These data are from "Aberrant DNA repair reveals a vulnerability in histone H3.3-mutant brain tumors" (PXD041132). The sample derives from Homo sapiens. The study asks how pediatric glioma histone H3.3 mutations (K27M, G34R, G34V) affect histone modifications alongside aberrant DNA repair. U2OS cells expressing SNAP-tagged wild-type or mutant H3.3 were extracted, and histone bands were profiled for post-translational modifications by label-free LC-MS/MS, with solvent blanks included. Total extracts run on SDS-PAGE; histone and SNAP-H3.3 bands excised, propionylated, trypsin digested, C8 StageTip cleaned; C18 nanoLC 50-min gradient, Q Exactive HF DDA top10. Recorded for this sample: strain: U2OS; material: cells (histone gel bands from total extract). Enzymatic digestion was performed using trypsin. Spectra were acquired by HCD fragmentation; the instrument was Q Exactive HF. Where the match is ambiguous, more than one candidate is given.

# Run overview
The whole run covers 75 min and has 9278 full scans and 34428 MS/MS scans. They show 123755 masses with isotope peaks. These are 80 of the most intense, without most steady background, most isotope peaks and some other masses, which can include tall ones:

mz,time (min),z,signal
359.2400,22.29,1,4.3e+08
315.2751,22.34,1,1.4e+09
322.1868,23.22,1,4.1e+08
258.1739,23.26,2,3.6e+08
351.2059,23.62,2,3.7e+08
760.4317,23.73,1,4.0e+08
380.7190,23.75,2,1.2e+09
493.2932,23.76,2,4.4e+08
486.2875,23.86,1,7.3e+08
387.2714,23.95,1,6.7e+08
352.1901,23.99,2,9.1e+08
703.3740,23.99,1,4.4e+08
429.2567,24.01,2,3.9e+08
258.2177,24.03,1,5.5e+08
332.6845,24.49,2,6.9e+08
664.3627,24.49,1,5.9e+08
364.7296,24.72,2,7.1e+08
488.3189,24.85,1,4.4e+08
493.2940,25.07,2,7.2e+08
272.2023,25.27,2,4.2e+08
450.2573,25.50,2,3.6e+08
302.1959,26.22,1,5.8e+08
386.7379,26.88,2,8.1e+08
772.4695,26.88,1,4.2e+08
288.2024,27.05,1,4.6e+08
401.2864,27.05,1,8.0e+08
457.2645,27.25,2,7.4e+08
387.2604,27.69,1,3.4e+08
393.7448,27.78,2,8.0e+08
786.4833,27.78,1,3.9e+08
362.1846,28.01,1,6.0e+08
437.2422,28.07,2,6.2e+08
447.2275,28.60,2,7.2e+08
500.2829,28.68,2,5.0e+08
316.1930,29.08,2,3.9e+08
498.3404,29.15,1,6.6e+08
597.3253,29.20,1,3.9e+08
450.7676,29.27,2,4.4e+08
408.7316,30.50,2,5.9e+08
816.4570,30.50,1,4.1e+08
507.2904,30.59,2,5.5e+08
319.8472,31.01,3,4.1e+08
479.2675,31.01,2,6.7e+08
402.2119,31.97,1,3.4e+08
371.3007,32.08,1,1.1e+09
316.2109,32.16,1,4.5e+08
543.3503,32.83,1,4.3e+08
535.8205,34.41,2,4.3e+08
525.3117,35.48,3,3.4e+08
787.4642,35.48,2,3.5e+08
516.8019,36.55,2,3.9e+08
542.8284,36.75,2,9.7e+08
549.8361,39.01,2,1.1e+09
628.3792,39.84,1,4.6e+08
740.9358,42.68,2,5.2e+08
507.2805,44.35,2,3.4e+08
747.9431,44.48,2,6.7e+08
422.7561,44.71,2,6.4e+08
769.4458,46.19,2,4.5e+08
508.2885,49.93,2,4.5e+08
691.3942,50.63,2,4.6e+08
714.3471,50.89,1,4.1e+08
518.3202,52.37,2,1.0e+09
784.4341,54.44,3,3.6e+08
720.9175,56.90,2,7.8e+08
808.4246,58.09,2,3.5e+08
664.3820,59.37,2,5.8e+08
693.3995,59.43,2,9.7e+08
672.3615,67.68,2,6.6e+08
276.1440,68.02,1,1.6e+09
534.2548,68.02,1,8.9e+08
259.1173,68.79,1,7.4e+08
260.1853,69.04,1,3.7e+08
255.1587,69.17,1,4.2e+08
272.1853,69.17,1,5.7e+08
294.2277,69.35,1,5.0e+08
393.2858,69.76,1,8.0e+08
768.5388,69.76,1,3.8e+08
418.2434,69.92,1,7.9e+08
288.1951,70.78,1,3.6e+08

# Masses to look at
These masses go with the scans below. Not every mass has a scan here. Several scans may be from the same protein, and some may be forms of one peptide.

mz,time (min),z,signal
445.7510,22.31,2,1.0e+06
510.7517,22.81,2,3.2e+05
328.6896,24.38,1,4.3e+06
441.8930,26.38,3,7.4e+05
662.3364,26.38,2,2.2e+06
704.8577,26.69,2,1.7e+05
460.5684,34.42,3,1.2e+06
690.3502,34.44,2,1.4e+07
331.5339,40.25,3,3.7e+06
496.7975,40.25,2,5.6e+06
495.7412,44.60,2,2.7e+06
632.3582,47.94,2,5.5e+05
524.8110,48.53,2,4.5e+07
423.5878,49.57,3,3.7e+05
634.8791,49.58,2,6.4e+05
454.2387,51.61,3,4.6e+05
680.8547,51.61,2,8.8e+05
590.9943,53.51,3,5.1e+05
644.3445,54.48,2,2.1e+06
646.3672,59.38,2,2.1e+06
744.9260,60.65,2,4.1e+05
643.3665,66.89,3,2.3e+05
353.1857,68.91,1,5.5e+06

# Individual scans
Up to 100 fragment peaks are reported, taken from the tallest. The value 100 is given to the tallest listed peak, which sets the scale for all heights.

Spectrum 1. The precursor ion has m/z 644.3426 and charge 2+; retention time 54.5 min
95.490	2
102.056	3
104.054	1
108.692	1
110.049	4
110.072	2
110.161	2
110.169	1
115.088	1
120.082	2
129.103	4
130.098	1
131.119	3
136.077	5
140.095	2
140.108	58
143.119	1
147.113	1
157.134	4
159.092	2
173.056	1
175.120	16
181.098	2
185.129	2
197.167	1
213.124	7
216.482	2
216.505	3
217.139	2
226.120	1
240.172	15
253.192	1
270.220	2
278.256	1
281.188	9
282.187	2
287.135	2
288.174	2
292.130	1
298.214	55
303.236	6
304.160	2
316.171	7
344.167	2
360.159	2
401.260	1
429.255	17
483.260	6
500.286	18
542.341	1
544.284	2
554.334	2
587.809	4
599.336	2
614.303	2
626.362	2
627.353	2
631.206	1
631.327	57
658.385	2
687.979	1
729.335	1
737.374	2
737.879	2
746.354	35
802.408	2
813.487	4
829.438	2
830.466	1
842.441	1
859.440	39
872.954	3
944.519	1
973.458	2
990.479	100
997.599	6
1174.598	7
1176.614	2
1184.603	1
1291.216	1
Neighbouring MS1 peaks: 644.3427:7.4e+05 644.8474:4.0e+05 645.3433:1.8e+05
Plausible peptides:
* IK[Propionyl]MIDMPVER (fairly confident, 90%)
Source protein: RNA-binding protein with serine-rich domain 1 (RNPS1, Q15287)
Ion assignments: 175.120 -> y1 | 304.160 -> y2 | 500.286 -> y4 | 631.327 -> y5 | 316.171 -> y5++ | 746.354 -> y6 | 859.440 -> y7 | 990.479 -> y8 | 1174.598 -> y9 | 587.809 -> y9++ | 298.214 -> b2 | 429.255 -> b3 | 542.341 -> b4 | 287.135 -> y2-NH3 | 483.260 -> y4-NH3 | 614.303 -> y5-NH3 | 729.335 -> y6-NH3 | 973.458 -> y8-NH3 | 281.188 -> b2-NH3 | 270.220 -> a2 | 401.260 -> a3 | 360.159 -> int. MID | 544.284 -> int. K[Propionyl]MID | 102.056 -> imm E | 104.054 -> imm M

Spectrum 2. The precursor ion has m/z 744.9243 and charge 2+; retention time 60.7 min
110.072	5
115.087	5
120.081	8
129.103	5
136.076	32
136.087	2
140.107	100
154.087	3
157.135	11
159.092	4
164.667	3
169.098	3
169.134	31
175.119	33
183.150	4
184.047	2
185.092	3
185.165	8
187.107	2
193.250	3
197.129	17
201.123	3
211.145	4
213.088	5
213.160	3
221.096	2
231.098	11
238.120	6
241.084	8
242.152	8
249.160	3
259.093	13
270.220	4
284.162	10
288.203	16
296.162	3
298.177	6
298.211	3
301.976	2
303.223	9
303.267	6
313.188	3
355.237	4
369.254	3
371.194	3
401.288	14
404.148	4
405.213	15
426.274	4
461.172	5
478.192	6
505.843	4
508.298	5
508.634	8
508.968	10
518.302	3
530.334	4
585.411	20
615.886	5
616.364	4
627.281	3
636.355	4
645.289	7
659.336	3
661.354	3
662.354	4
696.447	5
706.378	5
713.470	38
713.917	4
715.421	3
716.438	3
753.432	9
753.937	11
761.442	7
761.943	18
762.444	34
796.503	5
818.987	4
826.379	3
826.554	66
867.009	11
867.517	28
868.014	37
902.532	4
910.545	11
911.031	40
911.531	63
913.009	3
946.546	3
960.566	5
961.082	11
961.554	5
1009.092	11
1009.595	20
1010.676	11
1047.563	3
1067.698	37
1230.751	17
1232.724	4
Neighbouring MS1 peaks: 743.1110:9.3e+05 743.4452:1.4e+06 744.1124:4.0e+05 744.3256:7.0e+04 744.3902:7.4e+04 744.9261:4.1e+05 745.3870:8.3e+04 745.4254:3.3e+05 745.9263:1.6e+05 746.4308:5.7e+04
Plausible peptides:
* EEYGK[Propionyl]LQK[Propionyl]ILR (fairly confident, 90%)
Source protein: COP9 signalosome complex subunit 2 (COPS2, P61201)
Ion assignments: 175.119 -> y1 | 288.203 -> y2 | 401.288 -> y3 | 585.411 -> y4 | 713.470 -> y5 | 826.554 -> y6 | 1010.676 -> y7 | 505.843 -> y7++ | 1067.698 -> y8 | 1230.751 -> y9 | 615.886 -> y9++ | 259.093 -> b2 | 696.447 -> y5-NH3 | 241.084 -> b2-H2O | 404.148 -> b3-H2O | 461.172 -> b4-H2O | 645.289 -> b5-H2O | 231.098 -> a2 | 355.237 -> int. GK[Propionyl]L | 405.213 -> int. YGK[Propionyl] | 426.274 -> int. K[Propionyl]LQ | 518.302 -> int. YGK[Propionyl]L | 136.076 -> imm Y

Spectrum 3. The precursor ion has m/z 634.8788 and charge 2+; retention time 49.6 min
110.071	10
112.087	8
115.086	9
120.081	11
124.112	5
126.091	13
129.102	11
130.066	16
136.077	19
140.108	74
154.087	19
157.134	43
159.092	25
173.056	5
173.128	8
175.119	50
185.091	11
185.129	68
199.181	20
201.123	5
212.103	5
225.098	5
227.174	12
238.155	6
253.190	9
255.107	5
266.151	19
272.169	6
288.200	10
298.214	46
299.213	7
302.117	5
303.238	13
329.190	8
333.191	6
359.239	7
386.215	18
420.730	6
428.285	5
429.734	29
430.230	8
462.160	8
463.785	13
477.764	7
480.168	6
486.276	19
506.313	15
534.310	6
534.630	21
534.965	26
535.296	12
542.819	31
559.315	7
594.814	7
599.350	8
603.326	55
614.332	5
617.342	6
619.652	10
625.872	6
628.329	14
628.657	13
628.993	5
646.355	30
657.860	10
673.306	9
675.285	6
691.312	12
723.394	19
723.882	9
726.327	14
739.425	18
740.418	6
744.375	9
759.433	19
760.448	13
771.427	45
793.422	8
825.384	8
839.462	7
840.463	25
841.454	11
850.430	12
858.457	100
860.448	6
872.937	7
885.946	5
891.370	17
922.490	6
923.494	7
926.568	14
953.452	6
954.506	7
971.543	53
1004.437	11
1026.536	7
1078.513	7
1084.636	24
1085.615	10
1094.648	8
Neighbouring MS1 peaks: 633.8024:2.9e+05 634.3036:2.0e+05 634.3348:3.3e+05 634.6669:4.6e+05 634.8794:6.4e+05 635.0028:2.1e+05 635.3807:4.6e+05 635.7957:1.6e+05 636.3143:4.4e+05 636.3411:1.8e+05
Plausible peptides:
* ALLLSHQFK[Propionyl]R (fairly confident, 90%)
Source protein: Transmembrane protein 201 (TMEM201, Q5SNT2)
Ion assignments: 175.119 -> y1 | 359.239 -> y2 | 506.313 -> y3 | 771.427 -> y5 | 386.215 -> y5++ | 858.457 -> y6 | 429.734 -> y6++ | 971.543 -> y7 | 486.276 -> y7++ | 1084.636 -> y8 | 542.819 -> y8++ | 185.129 -> b2 | 298.214 -> b3 | 1094.648 -> b9 | 617.342 -> y4-NH3 | 420.730 -> y6-H2O++ | 954.506 -> y7-NH3 | 477.764 -> y7-NH3++ | 534.310 -> y8-NH3++ | 157.134 -> a2 | 625.872 -> precursor-H2O++ | 173.128 -> int. LS-CO | 199.181 -> int. LL-CO | 201.123 -> int. LS | 225.098 -> int. SH | 227.174 -> int. LL | 110.071 -> imm H | 112.087 -> imm R-NH3 | 120.081 -> imm F

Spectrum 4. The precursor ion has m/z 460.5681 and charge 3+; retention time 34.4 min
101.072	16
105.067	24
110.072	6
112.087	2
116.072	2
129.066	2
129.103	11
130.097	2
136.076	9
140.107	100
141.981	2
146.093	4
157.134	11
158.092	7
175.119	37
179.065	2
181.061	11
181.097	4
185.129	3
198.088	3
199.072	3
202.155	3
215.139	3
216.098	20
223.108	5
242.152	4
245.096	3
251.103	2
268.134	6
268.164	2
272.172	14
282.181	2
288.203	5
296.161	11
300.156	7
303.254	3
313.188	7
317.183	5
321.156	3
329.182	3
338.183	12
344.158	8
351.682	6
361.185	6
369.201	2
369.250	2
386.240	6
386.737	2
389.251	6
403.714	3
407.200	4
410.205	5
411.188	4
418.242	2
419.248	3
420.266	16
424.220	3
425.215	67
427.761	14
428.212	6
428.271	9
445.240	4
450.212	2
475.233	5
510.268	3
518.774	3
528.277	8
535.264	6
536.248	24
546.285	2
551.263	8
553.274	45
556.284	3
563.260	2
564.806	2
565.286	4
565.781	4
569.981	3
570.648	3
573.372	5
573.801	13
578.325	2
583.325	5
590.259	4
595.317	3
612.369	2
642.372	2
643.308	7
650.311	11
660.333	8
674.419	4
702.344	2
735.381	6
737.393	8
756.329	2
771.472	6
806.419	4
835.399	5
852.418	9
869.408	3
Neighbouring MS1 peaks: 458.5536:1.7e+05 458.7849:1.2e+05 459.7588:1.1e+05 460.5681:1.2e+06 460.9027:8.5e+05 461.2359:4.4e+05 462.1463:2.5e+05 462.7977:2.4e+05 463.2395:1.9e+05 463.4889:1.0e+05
Plausible peptides:
* SQQK[Propionyl]DK[Propionyl]QSYR (fairly confident, 90%)
Source protein: Bifunctional phosphoribosylaminoimidazole carboxylase/phosphoribosylaminoimidazole succinocarboxamide synthetase (PAICS, P22234)
Ion assignments: 175.119 -> y1 | 338.183 -> y2 | 425.215 -> y3 | 553.274 -> y4 | 737.393 -> y5 | 369.201 -> y5++ | 852.418 -> y6 | 518.774 -> y7++ | 216.098 -> b2 | 344.158 -> b3 | 528.277 -> b4 | 643.308 -> b5 | 158.092 -> y1-NH3 | 321.156 -> y2-NH3 | 407.200 -> y3-H2O | 535.264 -> y4-H2O | 536.248 -> y4-NH3 | 268.134 -> y4-H2O++ | 835.399 -> y6-NH3 | 573.801 -> y8-H2O++ | 198.088 -> b2-H2O | 199.072 -> b2-NH3 | 510.268 -> b4-H2O | 428.212 -> int. QK[Propionyl]D | 101.072 -> imm Q | 112.087 -> imm R-NH3 | 136.076 -> imm Y

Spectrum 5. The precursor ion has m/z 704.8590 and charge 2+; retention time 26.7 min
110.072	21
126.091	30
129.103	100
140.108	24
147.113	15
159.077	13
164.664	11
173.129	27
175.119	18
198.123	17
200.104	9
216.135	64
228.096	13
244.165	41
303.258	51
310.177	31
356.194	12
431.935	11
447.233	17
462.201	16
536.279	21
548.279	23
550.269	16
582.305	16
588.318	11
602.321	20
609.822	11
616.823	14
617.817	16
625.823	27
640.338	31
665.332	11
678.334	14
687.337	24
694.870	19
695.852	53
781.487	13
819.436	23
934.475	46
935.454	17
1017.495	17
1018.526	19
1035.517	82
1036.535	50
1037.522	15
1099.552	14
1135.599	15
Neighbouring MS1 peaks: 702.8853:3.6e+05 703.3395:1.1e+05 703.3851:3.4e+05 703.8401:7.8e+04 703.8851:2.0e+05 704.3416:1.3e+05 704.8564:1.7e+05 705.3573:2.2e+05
Plausible peptides:
* GTSKTDSK[Propionyl]THYK (fairly confident, 90%)
Source protein: Serine/arginine-rich splicing factor 10 (SRSF10, O75494)
Ion assignments: 147.113 -> y1 | 310.177 -> y2 | 447.233 -> y3 | 548.279 -> y4 | 819.436 -> y6 | 934.475 -> y7 | 1035.517 -> y8 | 582.305 -> y9++ | 625.823 -> y10++ | 159.077 -> b2 | 1099.552 -> b10 | 550.269 -> b10++ | 129.103 -> y1-H2O | 1017.495 -> y8-H2O | 616.823 -> y10-H2O++ | 228.096 -> b3-H2O | 356.194 -> b4-H2O | 695.852 -> precursor-H2O++ | 110.072 -> imm H

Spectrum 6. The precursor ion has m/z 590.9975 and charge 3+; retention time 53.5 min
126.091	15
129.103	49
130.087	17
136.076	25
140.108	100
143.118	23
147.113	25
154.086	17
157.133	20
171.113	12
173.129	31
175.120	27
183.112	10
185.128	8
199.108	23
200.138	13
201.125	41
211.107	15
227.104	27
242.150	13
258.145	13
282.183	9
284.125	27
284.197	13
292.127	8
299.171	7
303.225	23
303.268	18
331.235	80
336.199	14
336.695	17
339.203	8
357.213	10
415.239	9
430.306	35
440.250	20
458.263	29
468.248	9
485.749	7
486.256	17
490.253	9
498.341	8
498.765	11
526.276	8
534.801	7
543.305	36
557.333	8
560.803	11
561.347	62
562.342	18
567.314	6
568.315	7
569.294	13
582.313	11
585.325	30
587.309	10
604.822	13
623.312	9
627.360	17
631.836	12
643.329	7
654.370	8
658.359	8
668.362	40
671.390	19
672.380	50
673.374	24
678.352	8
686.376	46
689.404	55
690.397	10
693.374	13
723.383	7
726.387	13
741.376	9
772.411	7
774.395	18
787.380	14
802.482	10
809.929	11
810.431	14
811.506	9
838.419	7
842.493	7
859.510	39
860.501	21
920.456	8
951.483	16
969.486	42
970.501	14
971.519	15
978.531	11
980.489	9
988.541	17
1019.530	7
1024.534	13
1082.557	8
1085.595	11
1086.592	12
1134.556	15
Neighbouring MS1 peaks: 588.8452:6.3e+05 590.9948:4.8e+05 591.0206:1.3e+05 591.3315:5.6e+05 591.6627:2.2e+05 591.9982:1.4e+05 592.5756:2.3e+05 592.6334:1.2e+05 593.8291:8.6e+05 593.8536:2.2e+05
Plausible peptides:
* DLKEVTPEGLQMVK[Propionyl]K (fairly confident, 90%)
Source protein: Bifunctional phosphoribosylaminoimidazole carboxylase/phosphoribosylaminoimidazole succinocarboxamide synthetase (PAICS, P22234)
Ion assignments: 147.113 -> y1 | 331.235 -> y2 | 430.306 -> y3 | 561.347 -> y4 | 689.404 -> y5 | 802.482 -> y6 | 859.510 -> y7 | 988.541 -> y8 | 1085.595 -> y9 | 543.305 -> y9++ | 357.213 -> b3 | 486.256 -> b4 | 585.325 -> b5 | 686.376 -> b6 | 969.486 -> b9 | 1082.557 -> b10 | 129.103 -> y1-H2O | 130.087 -> y1-NH3 | 672.380 -> y5-NH3 | 336.695 -> y5-NH3++ | 842.493 -> y7-NH3 | 971.519 -> y8-NH3 | 534.801 -> y9-NH3++ | 211.107 -> b2-H2O | 339.203 -> b3-H2O | 468.248 -> b4-H2O | 567.314 -> b5-H2O | 668.362 -> b6-H2O | 951.483 -> b9-H2O | 201.125 -> a2 | 458.263 -> a4 | 143.118 -> int. GL-CO | 171.113 -> int. GL | 199.108 -> int. TP | 227.104 -> int. PE | 242.150 -> int. LQ | 258.145 -> int. KE | 284.125 -> int. PEG | 284.197 -> int. VK[Propionyl] | 299.171 -> int. GLQ | 415.239 -> int. MVK[Propionyl] | 1086.592 -> y9 isotope

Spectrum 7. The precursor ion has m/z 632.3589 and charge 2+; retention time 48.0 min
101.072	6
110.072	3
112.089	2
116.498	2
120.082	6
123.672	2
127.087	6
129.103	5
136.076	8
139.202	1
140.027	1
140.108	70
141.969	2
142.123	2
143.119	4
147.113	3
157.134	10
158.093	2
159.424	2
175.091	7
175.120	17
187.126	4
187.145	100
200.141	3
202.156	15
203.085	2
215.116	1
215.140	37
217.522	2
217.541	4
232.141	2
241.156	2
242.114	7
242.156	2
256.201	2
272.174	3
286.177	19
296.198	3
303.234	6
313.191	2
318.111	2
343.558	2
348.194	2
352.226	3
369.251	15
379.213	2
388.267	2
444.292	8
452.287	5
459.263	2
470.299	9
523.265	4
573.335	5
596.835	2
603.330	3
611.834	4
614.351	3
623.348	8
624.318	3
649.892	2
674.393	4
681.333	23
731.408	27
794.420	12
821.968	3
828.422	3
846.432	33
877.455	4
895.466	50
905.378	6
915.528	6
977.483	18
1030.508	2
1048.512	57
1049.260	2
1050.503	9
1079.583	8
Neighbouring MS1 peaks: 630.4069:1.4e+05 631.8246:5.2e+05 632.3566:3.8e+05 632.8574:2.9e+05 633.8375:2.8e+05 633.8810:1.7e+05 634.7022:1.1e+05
Plausible peptides:
* K[Propionyl]K[Propionyl]TLGTGSFGR (leaning, 80%)
* [Propionyl]-KK[Propionyl]TLGTGSFGR (doubtful, 10%)
Source protein: cAMP-dependent protein kinase catalytic subunit beta (PRKACB, P22694)
Ion assignments, assuming the first: 175.120 -> y1 | 232.141 -> y2 | 379.213 -> y3 | 523.265 -> y5 | 624.318 -> y6 | 681.333 -> y7 | 794.420 -> y8 | 895.466 -> y9 | 1079.583 -> y10 | 369.251 -> b2 | 470.299 -> b3 | 158.093 -> y1-NH3 | 215.116 -> y2-NH3 | 877.455 -> y9-H2O | 352.226 -> b2-NH3 | 452.287 -> b3-H2O | 157.134 -> a1 | 623.348 -> precursor-H2O++ | 112.089 -> imm R-NH3 | 120.082 -> imm F

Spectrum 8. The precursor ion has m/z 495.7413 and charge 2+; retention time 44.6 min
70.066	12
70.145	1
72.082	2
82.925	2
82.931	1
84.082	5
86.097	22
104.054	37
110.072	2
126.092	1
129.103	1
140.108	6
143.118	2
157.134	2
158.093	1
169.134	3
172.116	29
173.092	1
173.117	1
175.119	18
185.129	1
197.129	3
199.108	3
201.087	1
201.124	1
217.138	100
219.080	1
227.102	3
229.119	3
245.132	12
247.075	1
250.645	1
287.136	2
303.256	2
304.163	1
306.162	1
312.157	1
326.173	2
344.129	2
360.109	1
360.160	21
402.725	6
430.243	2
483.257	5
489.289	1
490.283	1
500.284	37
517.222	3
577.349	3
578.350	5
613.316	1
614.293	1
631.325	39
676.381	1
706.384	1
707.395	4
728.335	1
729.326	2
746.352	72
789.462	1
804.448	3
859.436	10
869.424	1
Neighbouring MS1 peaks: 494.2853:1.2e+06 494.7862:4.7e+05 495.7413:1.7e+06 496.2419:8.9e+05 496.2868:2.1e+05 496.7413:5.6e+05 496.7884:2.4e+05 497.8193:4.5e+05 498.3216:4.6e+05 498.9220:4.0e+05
Relative to scan 1, the neutral mass is about 297.20 Da lighter. Recurring here: that scan's y1, y2, y4, y5, y6 and y7. Moved by the same mass: scan 1's b4 to 245.132 (b2 here).
Plausible peptides:
* MIDMPVER (confident, 99%)
Source protein: RNA-binding protein with serine-rich domain 1 (RNPS1, Q15287)
Ion assignments: 175.119 -> y1 | 304.163 -> y2 | 500.284 -> y4 | 250.645 -> y4++ | 631.325 -> y5 | 746.352 -> y6 | 859.436 -> y7 | 245.132 -> b2 | 360.160 -> b3 | 158.093 -> y1-NH3 | 287.136 -> y2-NH3 | 483.257 -> y4-NH3 | 613.316 -> y5-H2O | 614.293 -> y5-NH3 | 728.335 -> y6-H2O | 729.326 -> y6-NH3 | 217.138 -> a2 | 169.134 -> int. PV-CO | 197.129 -> int. PV | 201.124 -> int. ID-CO | 219.080 -> int. DM-CO | 229.119 -> int. ID | 247.075 -> int. DM | 326.173 -> int. PVE | 344.129 -> int. DMP | 70.066 -> imm P | 72.082 -> imm V | 86.097 -> imm L/I | 104.054 -> imm M

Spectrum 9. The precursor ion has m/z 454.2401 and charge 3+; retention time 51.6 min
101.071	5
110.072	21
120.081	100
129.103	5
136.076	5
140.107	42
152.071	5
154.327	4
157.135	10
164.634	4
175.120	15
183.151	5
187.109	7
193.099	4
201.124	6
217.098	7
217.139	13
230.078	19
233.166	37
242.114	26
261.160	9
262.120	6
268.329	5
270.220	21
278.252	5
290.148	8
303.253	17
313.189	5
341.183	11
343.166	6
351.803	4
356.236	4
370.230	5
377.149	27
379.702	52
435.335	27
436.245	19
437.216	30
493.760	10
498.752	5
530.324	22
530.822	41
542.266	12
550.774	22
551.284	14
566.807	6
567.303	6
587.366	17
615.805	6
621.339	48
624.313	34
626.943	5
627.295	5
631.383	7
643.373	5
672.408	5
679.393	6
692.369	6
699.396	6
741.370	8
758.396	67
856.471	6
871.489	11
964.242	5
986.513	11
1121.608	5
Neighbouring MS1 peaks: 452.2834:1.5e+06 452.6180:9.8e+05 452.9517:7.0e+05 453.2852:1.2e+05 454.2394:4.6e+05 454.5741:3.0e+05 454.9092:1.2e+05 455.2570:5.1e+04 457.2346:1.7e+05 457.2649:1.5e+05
Plausible peptides:
* LFNDIHK[Propionyl]FRD (fairly confident, 90%)
Source protein: CCN family member 1 (CCN1, O00622)
Ion assignments: 290.148 -> y2 | 437.216 -> y3 | 621.339 -> y4 | 758.396 -> y5 | 379.702 -> y5++ | 871.489 -> y6 | 436.245 -> y6++ | 986.513 -> y7 | 493.760 -> y7++ | 550.774 -> y8++ | 624.313 -> y9++ | 261.160 -> b2 | 741.370 -> y5-NH3 | 542.266 -> y8-NH3++ | 615.805 -> y9-NH3++ | 233.166 -> a2 | 230.078 -> int. ND | 262.120 -> int. FN | 377.149 -> int. FND | 110.072 -> imm H | 120.081 -> imm F

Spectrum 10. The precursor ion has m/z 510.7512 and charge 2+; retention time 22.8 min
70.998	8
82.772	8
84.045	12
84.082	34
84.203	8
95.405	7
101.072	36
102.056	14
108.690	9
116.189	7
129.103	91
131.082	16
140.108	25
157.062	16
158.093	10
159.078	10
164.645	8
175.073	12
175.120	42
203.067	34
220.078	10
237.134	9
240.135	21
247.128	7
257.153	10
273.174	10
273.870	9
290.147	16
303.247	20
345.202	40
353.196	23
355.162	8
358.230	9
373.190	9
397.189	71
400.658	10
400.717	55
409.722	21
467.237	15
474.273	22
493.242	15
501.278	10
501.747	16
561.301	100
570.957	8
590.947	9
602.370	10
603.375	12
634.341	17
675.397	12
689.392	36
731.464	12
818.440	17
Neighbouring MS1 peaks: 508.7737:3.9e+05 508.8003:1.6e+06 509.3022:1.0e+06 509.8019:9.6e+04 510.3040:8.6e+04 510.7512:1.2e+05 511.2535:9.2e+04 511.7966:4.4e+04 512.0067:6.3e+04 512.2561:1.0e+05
Plausible peptides:
* SDEKSK[Propionyl]DR (fairly confident, 90%)
Source protein: RNA-binding protein with serine-rich domain 1 (RNPS1, Q15287)
Ion assignments: 175.120 -> y1 | 290.147 -> y2 | 474.273 -> y3 | 561.301 -> y4 | 689.392 -> y5 | 345.202 -> y5++ | 818.440 -> y6 | 409.722 -> y6++ | 467.237 -> y7++ | 203.067 -> b2 | 158.093 -> y1-NH3 | 400.717 -> y6-H2O++ | 175.073 -> a2 | 501.747 -> precursor-H2O++ | 84.045 -> imm E-H2O | 84.082 -> imm K-NH3 | 102.056 -> imm E

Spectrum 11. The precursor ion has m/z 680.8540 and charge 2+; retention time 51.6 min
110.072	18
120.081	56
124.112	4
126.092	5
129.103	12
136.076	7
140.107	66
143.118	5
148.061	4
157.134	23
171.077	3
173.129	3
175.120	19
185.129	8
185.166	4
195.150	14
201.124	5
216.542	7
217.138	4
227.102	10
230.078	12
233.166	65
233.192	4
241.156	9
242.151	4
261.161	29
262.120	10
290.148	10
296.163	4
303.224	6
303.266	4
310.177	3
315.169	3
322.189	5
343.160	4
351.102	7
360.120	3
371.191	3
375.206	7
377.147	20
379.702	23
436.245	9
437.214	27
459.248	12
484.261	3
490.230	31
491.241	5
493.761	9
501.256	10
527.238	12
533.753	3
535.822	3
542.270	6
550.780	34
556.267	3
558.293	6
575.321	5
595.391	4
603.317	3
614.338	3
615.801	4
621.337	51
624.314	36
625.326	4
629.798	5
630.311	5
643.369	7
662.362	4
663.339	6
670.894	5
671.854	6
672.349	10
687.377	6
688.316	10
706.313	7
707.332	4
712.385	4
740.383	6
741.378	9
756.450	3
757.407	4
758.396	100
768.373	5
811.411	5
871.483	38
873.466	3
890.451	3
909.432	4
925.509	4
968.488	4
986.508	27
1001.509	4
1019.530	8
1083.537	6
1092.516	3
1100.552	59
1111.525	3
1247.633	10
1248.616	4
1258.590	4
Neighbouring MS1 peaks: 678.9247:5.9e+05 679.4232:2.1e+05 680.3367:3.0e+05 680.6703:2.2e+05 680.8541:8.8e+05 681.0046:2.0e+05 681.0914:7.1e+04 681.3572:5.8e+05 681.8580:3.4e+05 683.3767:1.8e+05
Same neutral mass as scan 9, at another charge and at about the same time. The peaks in common include that scan's y5, y5++, y6, y6++, y7, y7++, y8++ and y9++.
Plausible peptides:
* LFNDIHK[Propionyl]FRD (fairly confident, 90%)
Source protein: CCN family member 1 (CCN1, O00622)
Ion assignments: 290.148 -> y2 | 437.214 -> y3 | 621.337 -> y4 | 758.396 -> y5 | 379.702 -> y5++ | 871.483 -> y6 | 436.245 -> y6++ | 986.508 -> y7 | 493.761 -> y7++ | 1100.552 -> y8 | 550.780 -> y8++ | 1247.633 -> y9 | 624.314 -> y9++ | 261.161 -> b2 | 375.206 -> b3 | 490.230 -> b4 | 603.317 -> b5 | 740.383 -> b6 | 614.338 -> b9++ | 741.378 -> y5-NH3 | 371.191 -> y5-NH3++ | 968.488 -> y7-H2O | 1083.537 -> y8-NH3 | 542.270 -> y8-NH3++ | 615.801 -> y9-NH3++ | 233.166 -> a2 | 575.321 -> a5 | 712.385 -> a6 | 671.854 -> precursor-H2O++ | 672.349 -> precursor-NH3++ | 230.078 -> int. ND | 262.120 -> int. FN | 322.189 -> int. HK[Propionyl] | 343.160 -> int. NDI | 377.147 -> int. FND | 110.072 -> imm H | 120.081 -> imm F

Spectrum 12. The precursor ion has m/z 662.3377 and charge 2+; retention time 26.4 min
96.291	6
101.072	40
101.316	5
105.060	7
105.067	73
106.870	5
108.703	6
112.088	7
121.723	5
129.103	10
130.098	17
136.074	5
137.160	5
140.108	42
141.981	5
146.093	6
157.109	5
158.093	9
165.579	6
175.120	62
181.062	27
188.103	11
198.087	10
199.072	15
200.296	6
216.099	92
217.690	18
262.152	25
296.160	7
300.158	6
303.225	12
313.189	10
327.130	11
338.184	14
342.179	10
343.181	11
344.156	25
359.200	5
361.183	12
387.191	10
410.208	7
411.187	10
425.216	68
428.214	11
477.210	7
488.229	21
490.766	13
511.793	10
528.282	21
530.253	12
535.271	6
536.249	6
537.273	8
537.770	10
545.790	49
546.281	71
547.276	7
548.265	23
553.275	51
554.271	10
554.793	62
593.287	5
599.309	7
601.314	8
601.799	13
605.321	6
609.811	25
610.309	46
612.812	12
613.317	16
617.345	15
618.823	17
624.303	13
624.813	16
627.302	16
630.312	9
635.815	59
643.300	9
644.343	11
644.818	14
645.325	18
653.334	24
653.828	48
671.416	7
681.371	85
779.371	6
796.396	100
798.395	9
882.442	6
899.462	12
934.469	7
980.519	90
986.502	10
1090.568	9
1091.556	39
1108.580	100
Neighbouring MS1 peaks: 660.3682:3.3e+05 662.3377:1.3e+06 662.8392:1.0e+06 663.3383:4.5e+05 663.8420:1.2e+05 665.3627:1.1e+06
Against scan 4, the neutral mass is about 56.02 Da lighter. Recurring here: scan 4's b2, b3, b4, y1, y2, y3 and y4. Shifted by that mass, divided by the ion's charge: that scan's y5 to 681.371, y6 to 796.396, y7++ to 490.766.
Plausible peptides:
* SQQK[Propionyl]DKQSYR (fairly confident, 90%)
Source protein: Bifunctional phosphoribosylaminoimidazole carboxylase/phosphoribosylaminoimidazole succinocarboxamide synthetase (PAICS, P22234)
Ion assignments: 175.120 -> y1 | 338.184 -> y2 | 425.216 -> y3 | 553.275 -> y4 | 681.371 -> y5 | 796.396 -> y6 | 980.519 -> y7 | 490.766 -> y7++ | 1108.580 -> y8 | 554.793 -> y8++ | 618.823 -> y9++ | 216.099 -> b2 | 344.156 -> b3 | 528.282 -> b4 | 899.462 -> b7 | 986.502 -> b8 | 157.109 -> y1-H2O | 158.093 -> y1-NH3 | 536.249 -> y4-NH3 | 779.371 -> y6-NH3 | 1090.568 -> y8-H2O | 1091.556 -> y8-NH3 | 545.790 -> y8-H2O++ | 546.281 -> y8-NH3++ | 609.811 -> y9-H2O++ | 610.309 -> y9-NH3++ | 198.087 -> b2-H2O | 199.072 -> b2-NH3 | 327.130 -> b3-NH3 | 882.442 -> b7-NH3 | 188.103 -> a2 | 653.334 -> precursor-H2O++ | 653.828 -> precursor-NH3++ | 300.158 -> int. K[Propionyl]D | 313.189 -> int. QK[Propionyl] | 428.214 -> int. QK[Propionyl]D | 101.072 -> imm Q | 112.088 -> imm R-NH3 | 136.074 -> imm Y

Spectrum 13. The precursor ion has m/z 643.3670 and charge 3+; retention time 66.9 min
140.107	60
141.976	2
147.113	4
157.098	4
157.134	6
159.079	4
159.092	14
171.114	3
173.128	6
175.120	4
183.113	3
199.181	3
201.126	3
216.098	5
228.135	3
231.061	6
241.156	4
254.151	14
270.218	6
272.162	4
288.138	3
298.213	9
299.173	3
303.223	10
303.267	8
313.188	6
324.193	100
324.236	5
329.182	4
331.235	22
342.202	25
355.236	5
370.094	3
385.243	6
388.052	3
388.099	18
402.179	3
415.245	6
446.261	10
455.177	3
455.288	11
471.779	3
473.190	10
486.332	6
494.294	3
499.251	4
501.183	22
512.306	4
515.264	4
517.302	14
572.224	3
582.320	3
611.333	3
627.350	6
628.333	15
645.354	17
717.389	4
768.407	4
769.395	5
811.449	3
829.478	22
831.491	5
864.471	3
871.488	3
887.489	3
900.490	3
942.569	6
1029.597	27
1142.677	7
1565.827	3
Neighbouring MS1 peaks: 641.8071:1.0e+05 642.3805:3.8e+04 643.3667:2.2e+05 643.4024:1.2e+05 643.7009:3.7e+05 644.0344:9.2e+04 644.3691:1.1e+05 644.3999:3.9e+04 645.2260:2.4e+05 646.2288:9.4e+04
Plausible peptides:
* ASILNTWISLK[Propionyl]QADK[Propionyl]K (fairly confident, 90%)
Source protein: Bifunctional phosphoribosylaminoimidazole carboxylase/phosphoribosylaminoimidazole succinocarboxamide synthetase (PAICS, P22234)
Ion assignments: 147.113 -> y1 | 331.235 -> y2 | 446.261 -> y3 | 517.302 -> y4 | 645.354 -> y5 | 829.478 -> y6 | 415.245 -> y6++ | 942.569 -> y7 | 471.779 -> y7++ | 1029.597 -> y8 | 1142.677 -> y9 | 159.079 -> b2 | 272.162 -> b3 | 385.243 -> b4 | 627.350 -> y5-H2O | 628.333 -> y5-NH3 | 254.151 -> b3-H2O | 582.320 -> b6-H2O | 768.407 -> b7-H2O | 769.395 -> b7-NH3 | 329.182 -> int. LNT | 402.179 -> int. NTW | 499.251 -> int. K[Propionyl]QAD | 515.264 -> int. LNTW | 159.092 -> imm W

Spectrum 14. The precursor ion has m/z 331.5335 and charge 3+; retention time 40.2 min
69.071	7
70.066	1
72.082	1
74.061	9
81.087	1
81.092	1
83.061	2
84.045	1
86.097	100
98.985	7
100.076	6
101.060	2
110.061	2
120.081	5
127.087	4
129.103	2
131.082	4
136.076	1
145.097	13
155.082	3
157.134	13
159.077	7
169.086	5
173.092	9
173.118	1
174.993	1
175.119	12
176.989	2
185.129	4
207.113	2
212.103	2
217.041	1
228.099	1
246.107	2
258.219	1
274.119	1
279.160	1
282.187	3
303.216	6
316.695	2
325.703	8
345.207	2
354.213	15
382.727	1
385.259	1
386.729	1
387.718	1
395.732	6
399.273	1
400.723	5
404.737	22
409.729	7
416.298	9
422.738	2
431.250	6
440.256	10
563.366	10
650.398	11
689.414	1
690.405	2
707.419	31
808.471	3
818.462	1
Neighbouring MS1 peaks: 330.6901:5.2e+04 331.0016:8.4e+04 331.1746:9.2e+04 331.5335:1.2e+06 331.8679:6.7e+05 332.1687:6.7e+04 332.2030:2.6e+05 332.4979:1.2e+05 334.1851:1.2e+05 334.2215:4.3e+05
Plausible peptides:
* IATGSFLKR (confident, 99%)
Source protein: Bifunctional phosphoribosylaminoimidazole carboxylase/phosphoribosylaminoimidazole succinocarboxamide synthetase (PAICS, P22234)
Ion assignments: 175.119 -> y1 | 303.216 -> y2 | 416.298 -> y3 | 563.366 -> y4 | 282.187 -> y4++ | 650.398 -> y5 | 325.703 -> y5++ | 707.419 -> y6 | 354.213 -> y6++ | 808.471 -> y7 | 404.737 -> y7++ | 440.256 -> y8++ | 185.129 -> b2 | 399.273 -> y3-NH3 | 316.695 -> y5-H2O++ | 689.414 -> y6-H2O | 345.207 -> y6-H2O++ | 395.732 -> y7-H2O++ | 431.250 -> y8-H2O++ | 157.134 -> a2 | 131.082 -> int. TG-CO | 145.097 -> int. AT-CO | 155.082 -> int. AT-H2O | 159.077 -> int. TG | 173.092 -> int. AT | 228.099 -> int. TGS-H2O | 246.107 -> int. TGS | 74.061 -> imm T | 86.097 -> imm L/I | 120.081 -> imm F

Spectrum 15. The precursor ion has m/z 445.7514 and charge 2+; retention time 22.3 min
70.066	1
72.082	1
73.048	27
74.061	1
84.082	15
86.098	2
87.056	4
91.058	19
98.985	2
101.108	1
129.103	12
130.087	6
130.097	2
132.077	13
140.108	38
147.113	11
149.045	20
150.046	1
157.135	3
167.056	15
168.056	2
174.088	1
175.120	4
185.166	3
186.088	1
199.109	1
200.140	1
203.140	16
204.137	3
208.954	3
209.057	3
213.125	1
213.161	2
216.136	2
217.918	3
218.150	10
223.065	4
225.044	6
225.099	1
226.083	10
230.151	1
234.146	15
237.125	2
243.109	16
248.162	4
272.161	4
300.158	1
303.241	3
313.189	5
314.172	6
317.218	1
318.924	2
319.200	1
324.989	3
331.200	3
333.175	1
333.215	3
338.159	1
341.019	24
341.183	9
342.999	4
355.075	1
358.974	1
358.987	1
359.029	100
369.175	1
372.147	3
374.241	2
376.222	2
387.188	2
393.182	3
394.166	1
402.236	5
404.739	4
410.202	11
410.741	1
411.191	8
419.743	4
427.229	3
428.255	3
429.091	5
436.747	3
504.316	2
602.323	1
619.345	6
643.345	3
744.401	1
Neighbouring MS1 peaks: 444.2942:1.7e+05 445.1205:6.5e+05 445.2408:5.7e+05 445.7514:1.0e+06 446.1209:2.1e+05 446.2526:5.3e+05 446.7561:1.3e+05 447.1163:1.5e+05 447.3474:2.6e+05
Plausible peptides:
* SK[Propionyl]DKGATK (tentative, 40%)
* other (tentative, 60%)
Source protein: RNA-binding protein with serine-rich domain 1 (RNPS1, Q15287), if the peptide is right
Ion assignments: 147.113 -> y1 | 248.162 -> y2 | 319.200 -> y3 | 376.222 -> y4 | 504.316 -> y5 | 619.345 -> y6 | 402.236 -> y7++ | 272.161 -> b2 | 387.188 -> b3 | 643.345 -> b6 | 744.401 -> b7 | 129.103 -> y1-H2O | 130.087 -> y1-NH3 | 230.151 -> y2-H2O | 602.323 -> y6-NH3 | 369.175 -> b3-H2O | 436.747 -> precursor-H2O++ | 74.061 -> imm T | 84.082 -> imm K-NH3 | 101.108 -> imm K

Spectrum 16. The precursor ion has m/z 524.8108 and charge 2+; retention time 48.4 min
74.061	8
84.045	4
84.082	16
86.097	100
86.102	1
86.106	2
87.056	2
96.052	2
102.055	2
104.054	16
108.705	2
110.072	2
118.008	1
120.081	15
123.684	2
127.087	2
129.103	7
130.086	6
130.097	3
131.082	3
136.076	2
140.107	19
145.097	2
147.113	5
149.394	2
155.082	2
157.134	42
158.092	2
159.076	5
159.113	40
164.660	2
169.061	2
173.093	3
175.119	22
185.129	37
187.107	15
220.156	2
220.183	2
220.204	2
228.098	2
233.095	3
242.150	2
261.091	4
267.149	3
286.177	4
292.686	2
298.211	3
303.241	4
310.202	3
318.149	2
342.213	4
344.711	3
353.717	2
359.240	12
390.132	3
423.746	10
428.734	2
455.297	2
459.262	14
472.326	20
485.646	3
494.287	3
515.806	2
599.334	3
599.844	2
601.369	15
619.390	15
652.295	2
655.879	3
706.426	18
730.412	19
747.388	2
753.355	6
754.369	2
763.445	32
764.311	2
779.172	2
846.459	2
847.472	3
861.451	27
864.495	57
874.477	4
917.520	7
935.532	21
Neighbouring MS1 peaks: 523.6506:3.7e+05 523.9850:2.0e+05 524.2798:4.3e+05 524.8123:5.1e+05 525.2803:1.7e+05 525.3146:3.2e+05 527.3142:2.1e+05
Relative to scan 14, this peptide measures about 56.03 Da heavier. Shared peaks include that scan's b2 and y1. Moved by the same mass, divided by the ion's charge: scan 14's y2 to 359.240, y3 to 472.326, y4 to 619.390, y4++ to 310.202, y5 to 706.426.
Plausible peptides:
* IATGSFLK[Propionyl]R (fairly confident, 90%)
Source protein: Bifunctional phosphoribosylaminoimidazole carboxylase/phosphoribosylaminoimidazole succinocarboxamide synthetase (PAICS, P22234)
Ion assignments: 175.119 -> y1 | 359.240 -> y2 | 472.326 -> y3 | 619.390 -> y4 | 310.202 -> y4++ | 706.426 -> y5 | 353.717 -> y5++ | 763.445 -> y6 | 864.495 -> y7 | 935.532 -> y8 | 185.129 -> b2 | 286.177 -> b3 | 158.092 -> y1-NH3 | 342.213 -> y2-NH3 | 455.297 -> y3-NH3 | 344.711 -> y5-H2O++ | 847.472 -> y7-NH3 | 423.746 -> y7-H2O++ | 917.520 -> y8-H2O | 459.262 -> y8-H2O++ | 157.134 -> a2 | 515.806 -> precursor-H2O++ | 131.082 -> int. TG-CO | 145.097 -> int. AT-CO | 155.082 -> int. AT-H2O | 159.076 -> int. TG | 173.093 -> int. AT | 298.211 -> int. LK[Propionyl] | 74.061 -> imm T | 86.097 -> imm L/I | 120.081 -> imm F

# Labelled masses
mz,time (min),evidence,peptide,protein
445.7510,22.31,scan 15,SK[Propionyl]DKGATK (only a guess),"RNPS1, if the peptide is right"
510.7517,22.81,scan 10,SDEKSK[Propionyl]DR,RNPS1
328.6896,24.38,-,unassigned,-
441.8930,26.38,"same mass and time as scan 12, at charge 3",SQQK[Propionyl]DKQSYR,PAICS
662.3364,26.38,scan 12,SQQK[Propionyl]DKQSYR,PAICS
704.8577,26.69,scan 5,GTSKTDSK[Propionyl]THYK,SRSF10
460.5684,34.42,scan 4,SQQK[Propionyl]DK[Propionyl]QSYR,PAICS
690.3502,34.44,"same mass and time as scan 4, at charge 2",SQQK[Propionyl]DK[Propionyl]QSYR,PAICS
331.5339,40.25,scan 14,IATGSFLKR,PAICS
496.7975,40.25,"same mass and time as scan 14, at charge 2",IATGSFLKR,PAICS
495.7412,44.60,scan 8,MIDMPVER,RNPS1
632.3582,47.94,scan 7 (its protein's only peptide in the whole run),K[Propionyl]K[Propionyl]TLGTGSFGR (site uncertain),PRKACB (rests on one peptide)
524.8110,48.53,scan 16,IATGSFLK[Propionyl]R,PAICS
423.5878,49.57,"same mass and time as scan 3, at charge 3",ALLLSHQFK[Propionyl]R,TMEM201
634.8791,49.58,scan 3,ALLLSHQFK[Propionyl]R,TMEM201
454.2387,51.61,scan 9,LFNDIHK[Propionyl]FRD,CCN1
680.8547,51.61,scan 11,LFNDIHK[Propionyl]FRD,CCN1
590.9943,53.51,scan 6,DLKEVTPEGLQMVK[Propionyl]K,PAICS
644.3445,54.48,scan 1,IK[Propionyl]MIDMPVER,RNPS1
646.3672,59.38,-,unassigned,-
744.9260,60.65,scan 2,EEYGK[Propionyl]LQK[Propionyl]ILR,COPS2
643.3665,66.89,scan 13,ASILNTWISLK[Propionyl]QADK[Propionyl]K,PAICS
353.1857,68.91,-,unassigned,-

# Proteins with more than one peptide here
- Scans 1, 8 and 10: 3 peptides of RNA-binding protein with serine-rich domain 1 (RNPS1, Q15287). These scans cover residues 35-42 and 187-196 of its 305 residues. Scan 15 may belong here too.
- Scans 4, 6, 12, 13, 14 and 16: 4 peptides of Bifunctional phosphoribosylaminoimidazole carboxylase/phosphoribosylaminoimidazole succinocarboxamide synthetase (PAICS, P22234). These scans cover residues 103-111, 223-247 and 404-419 of its 425 residues.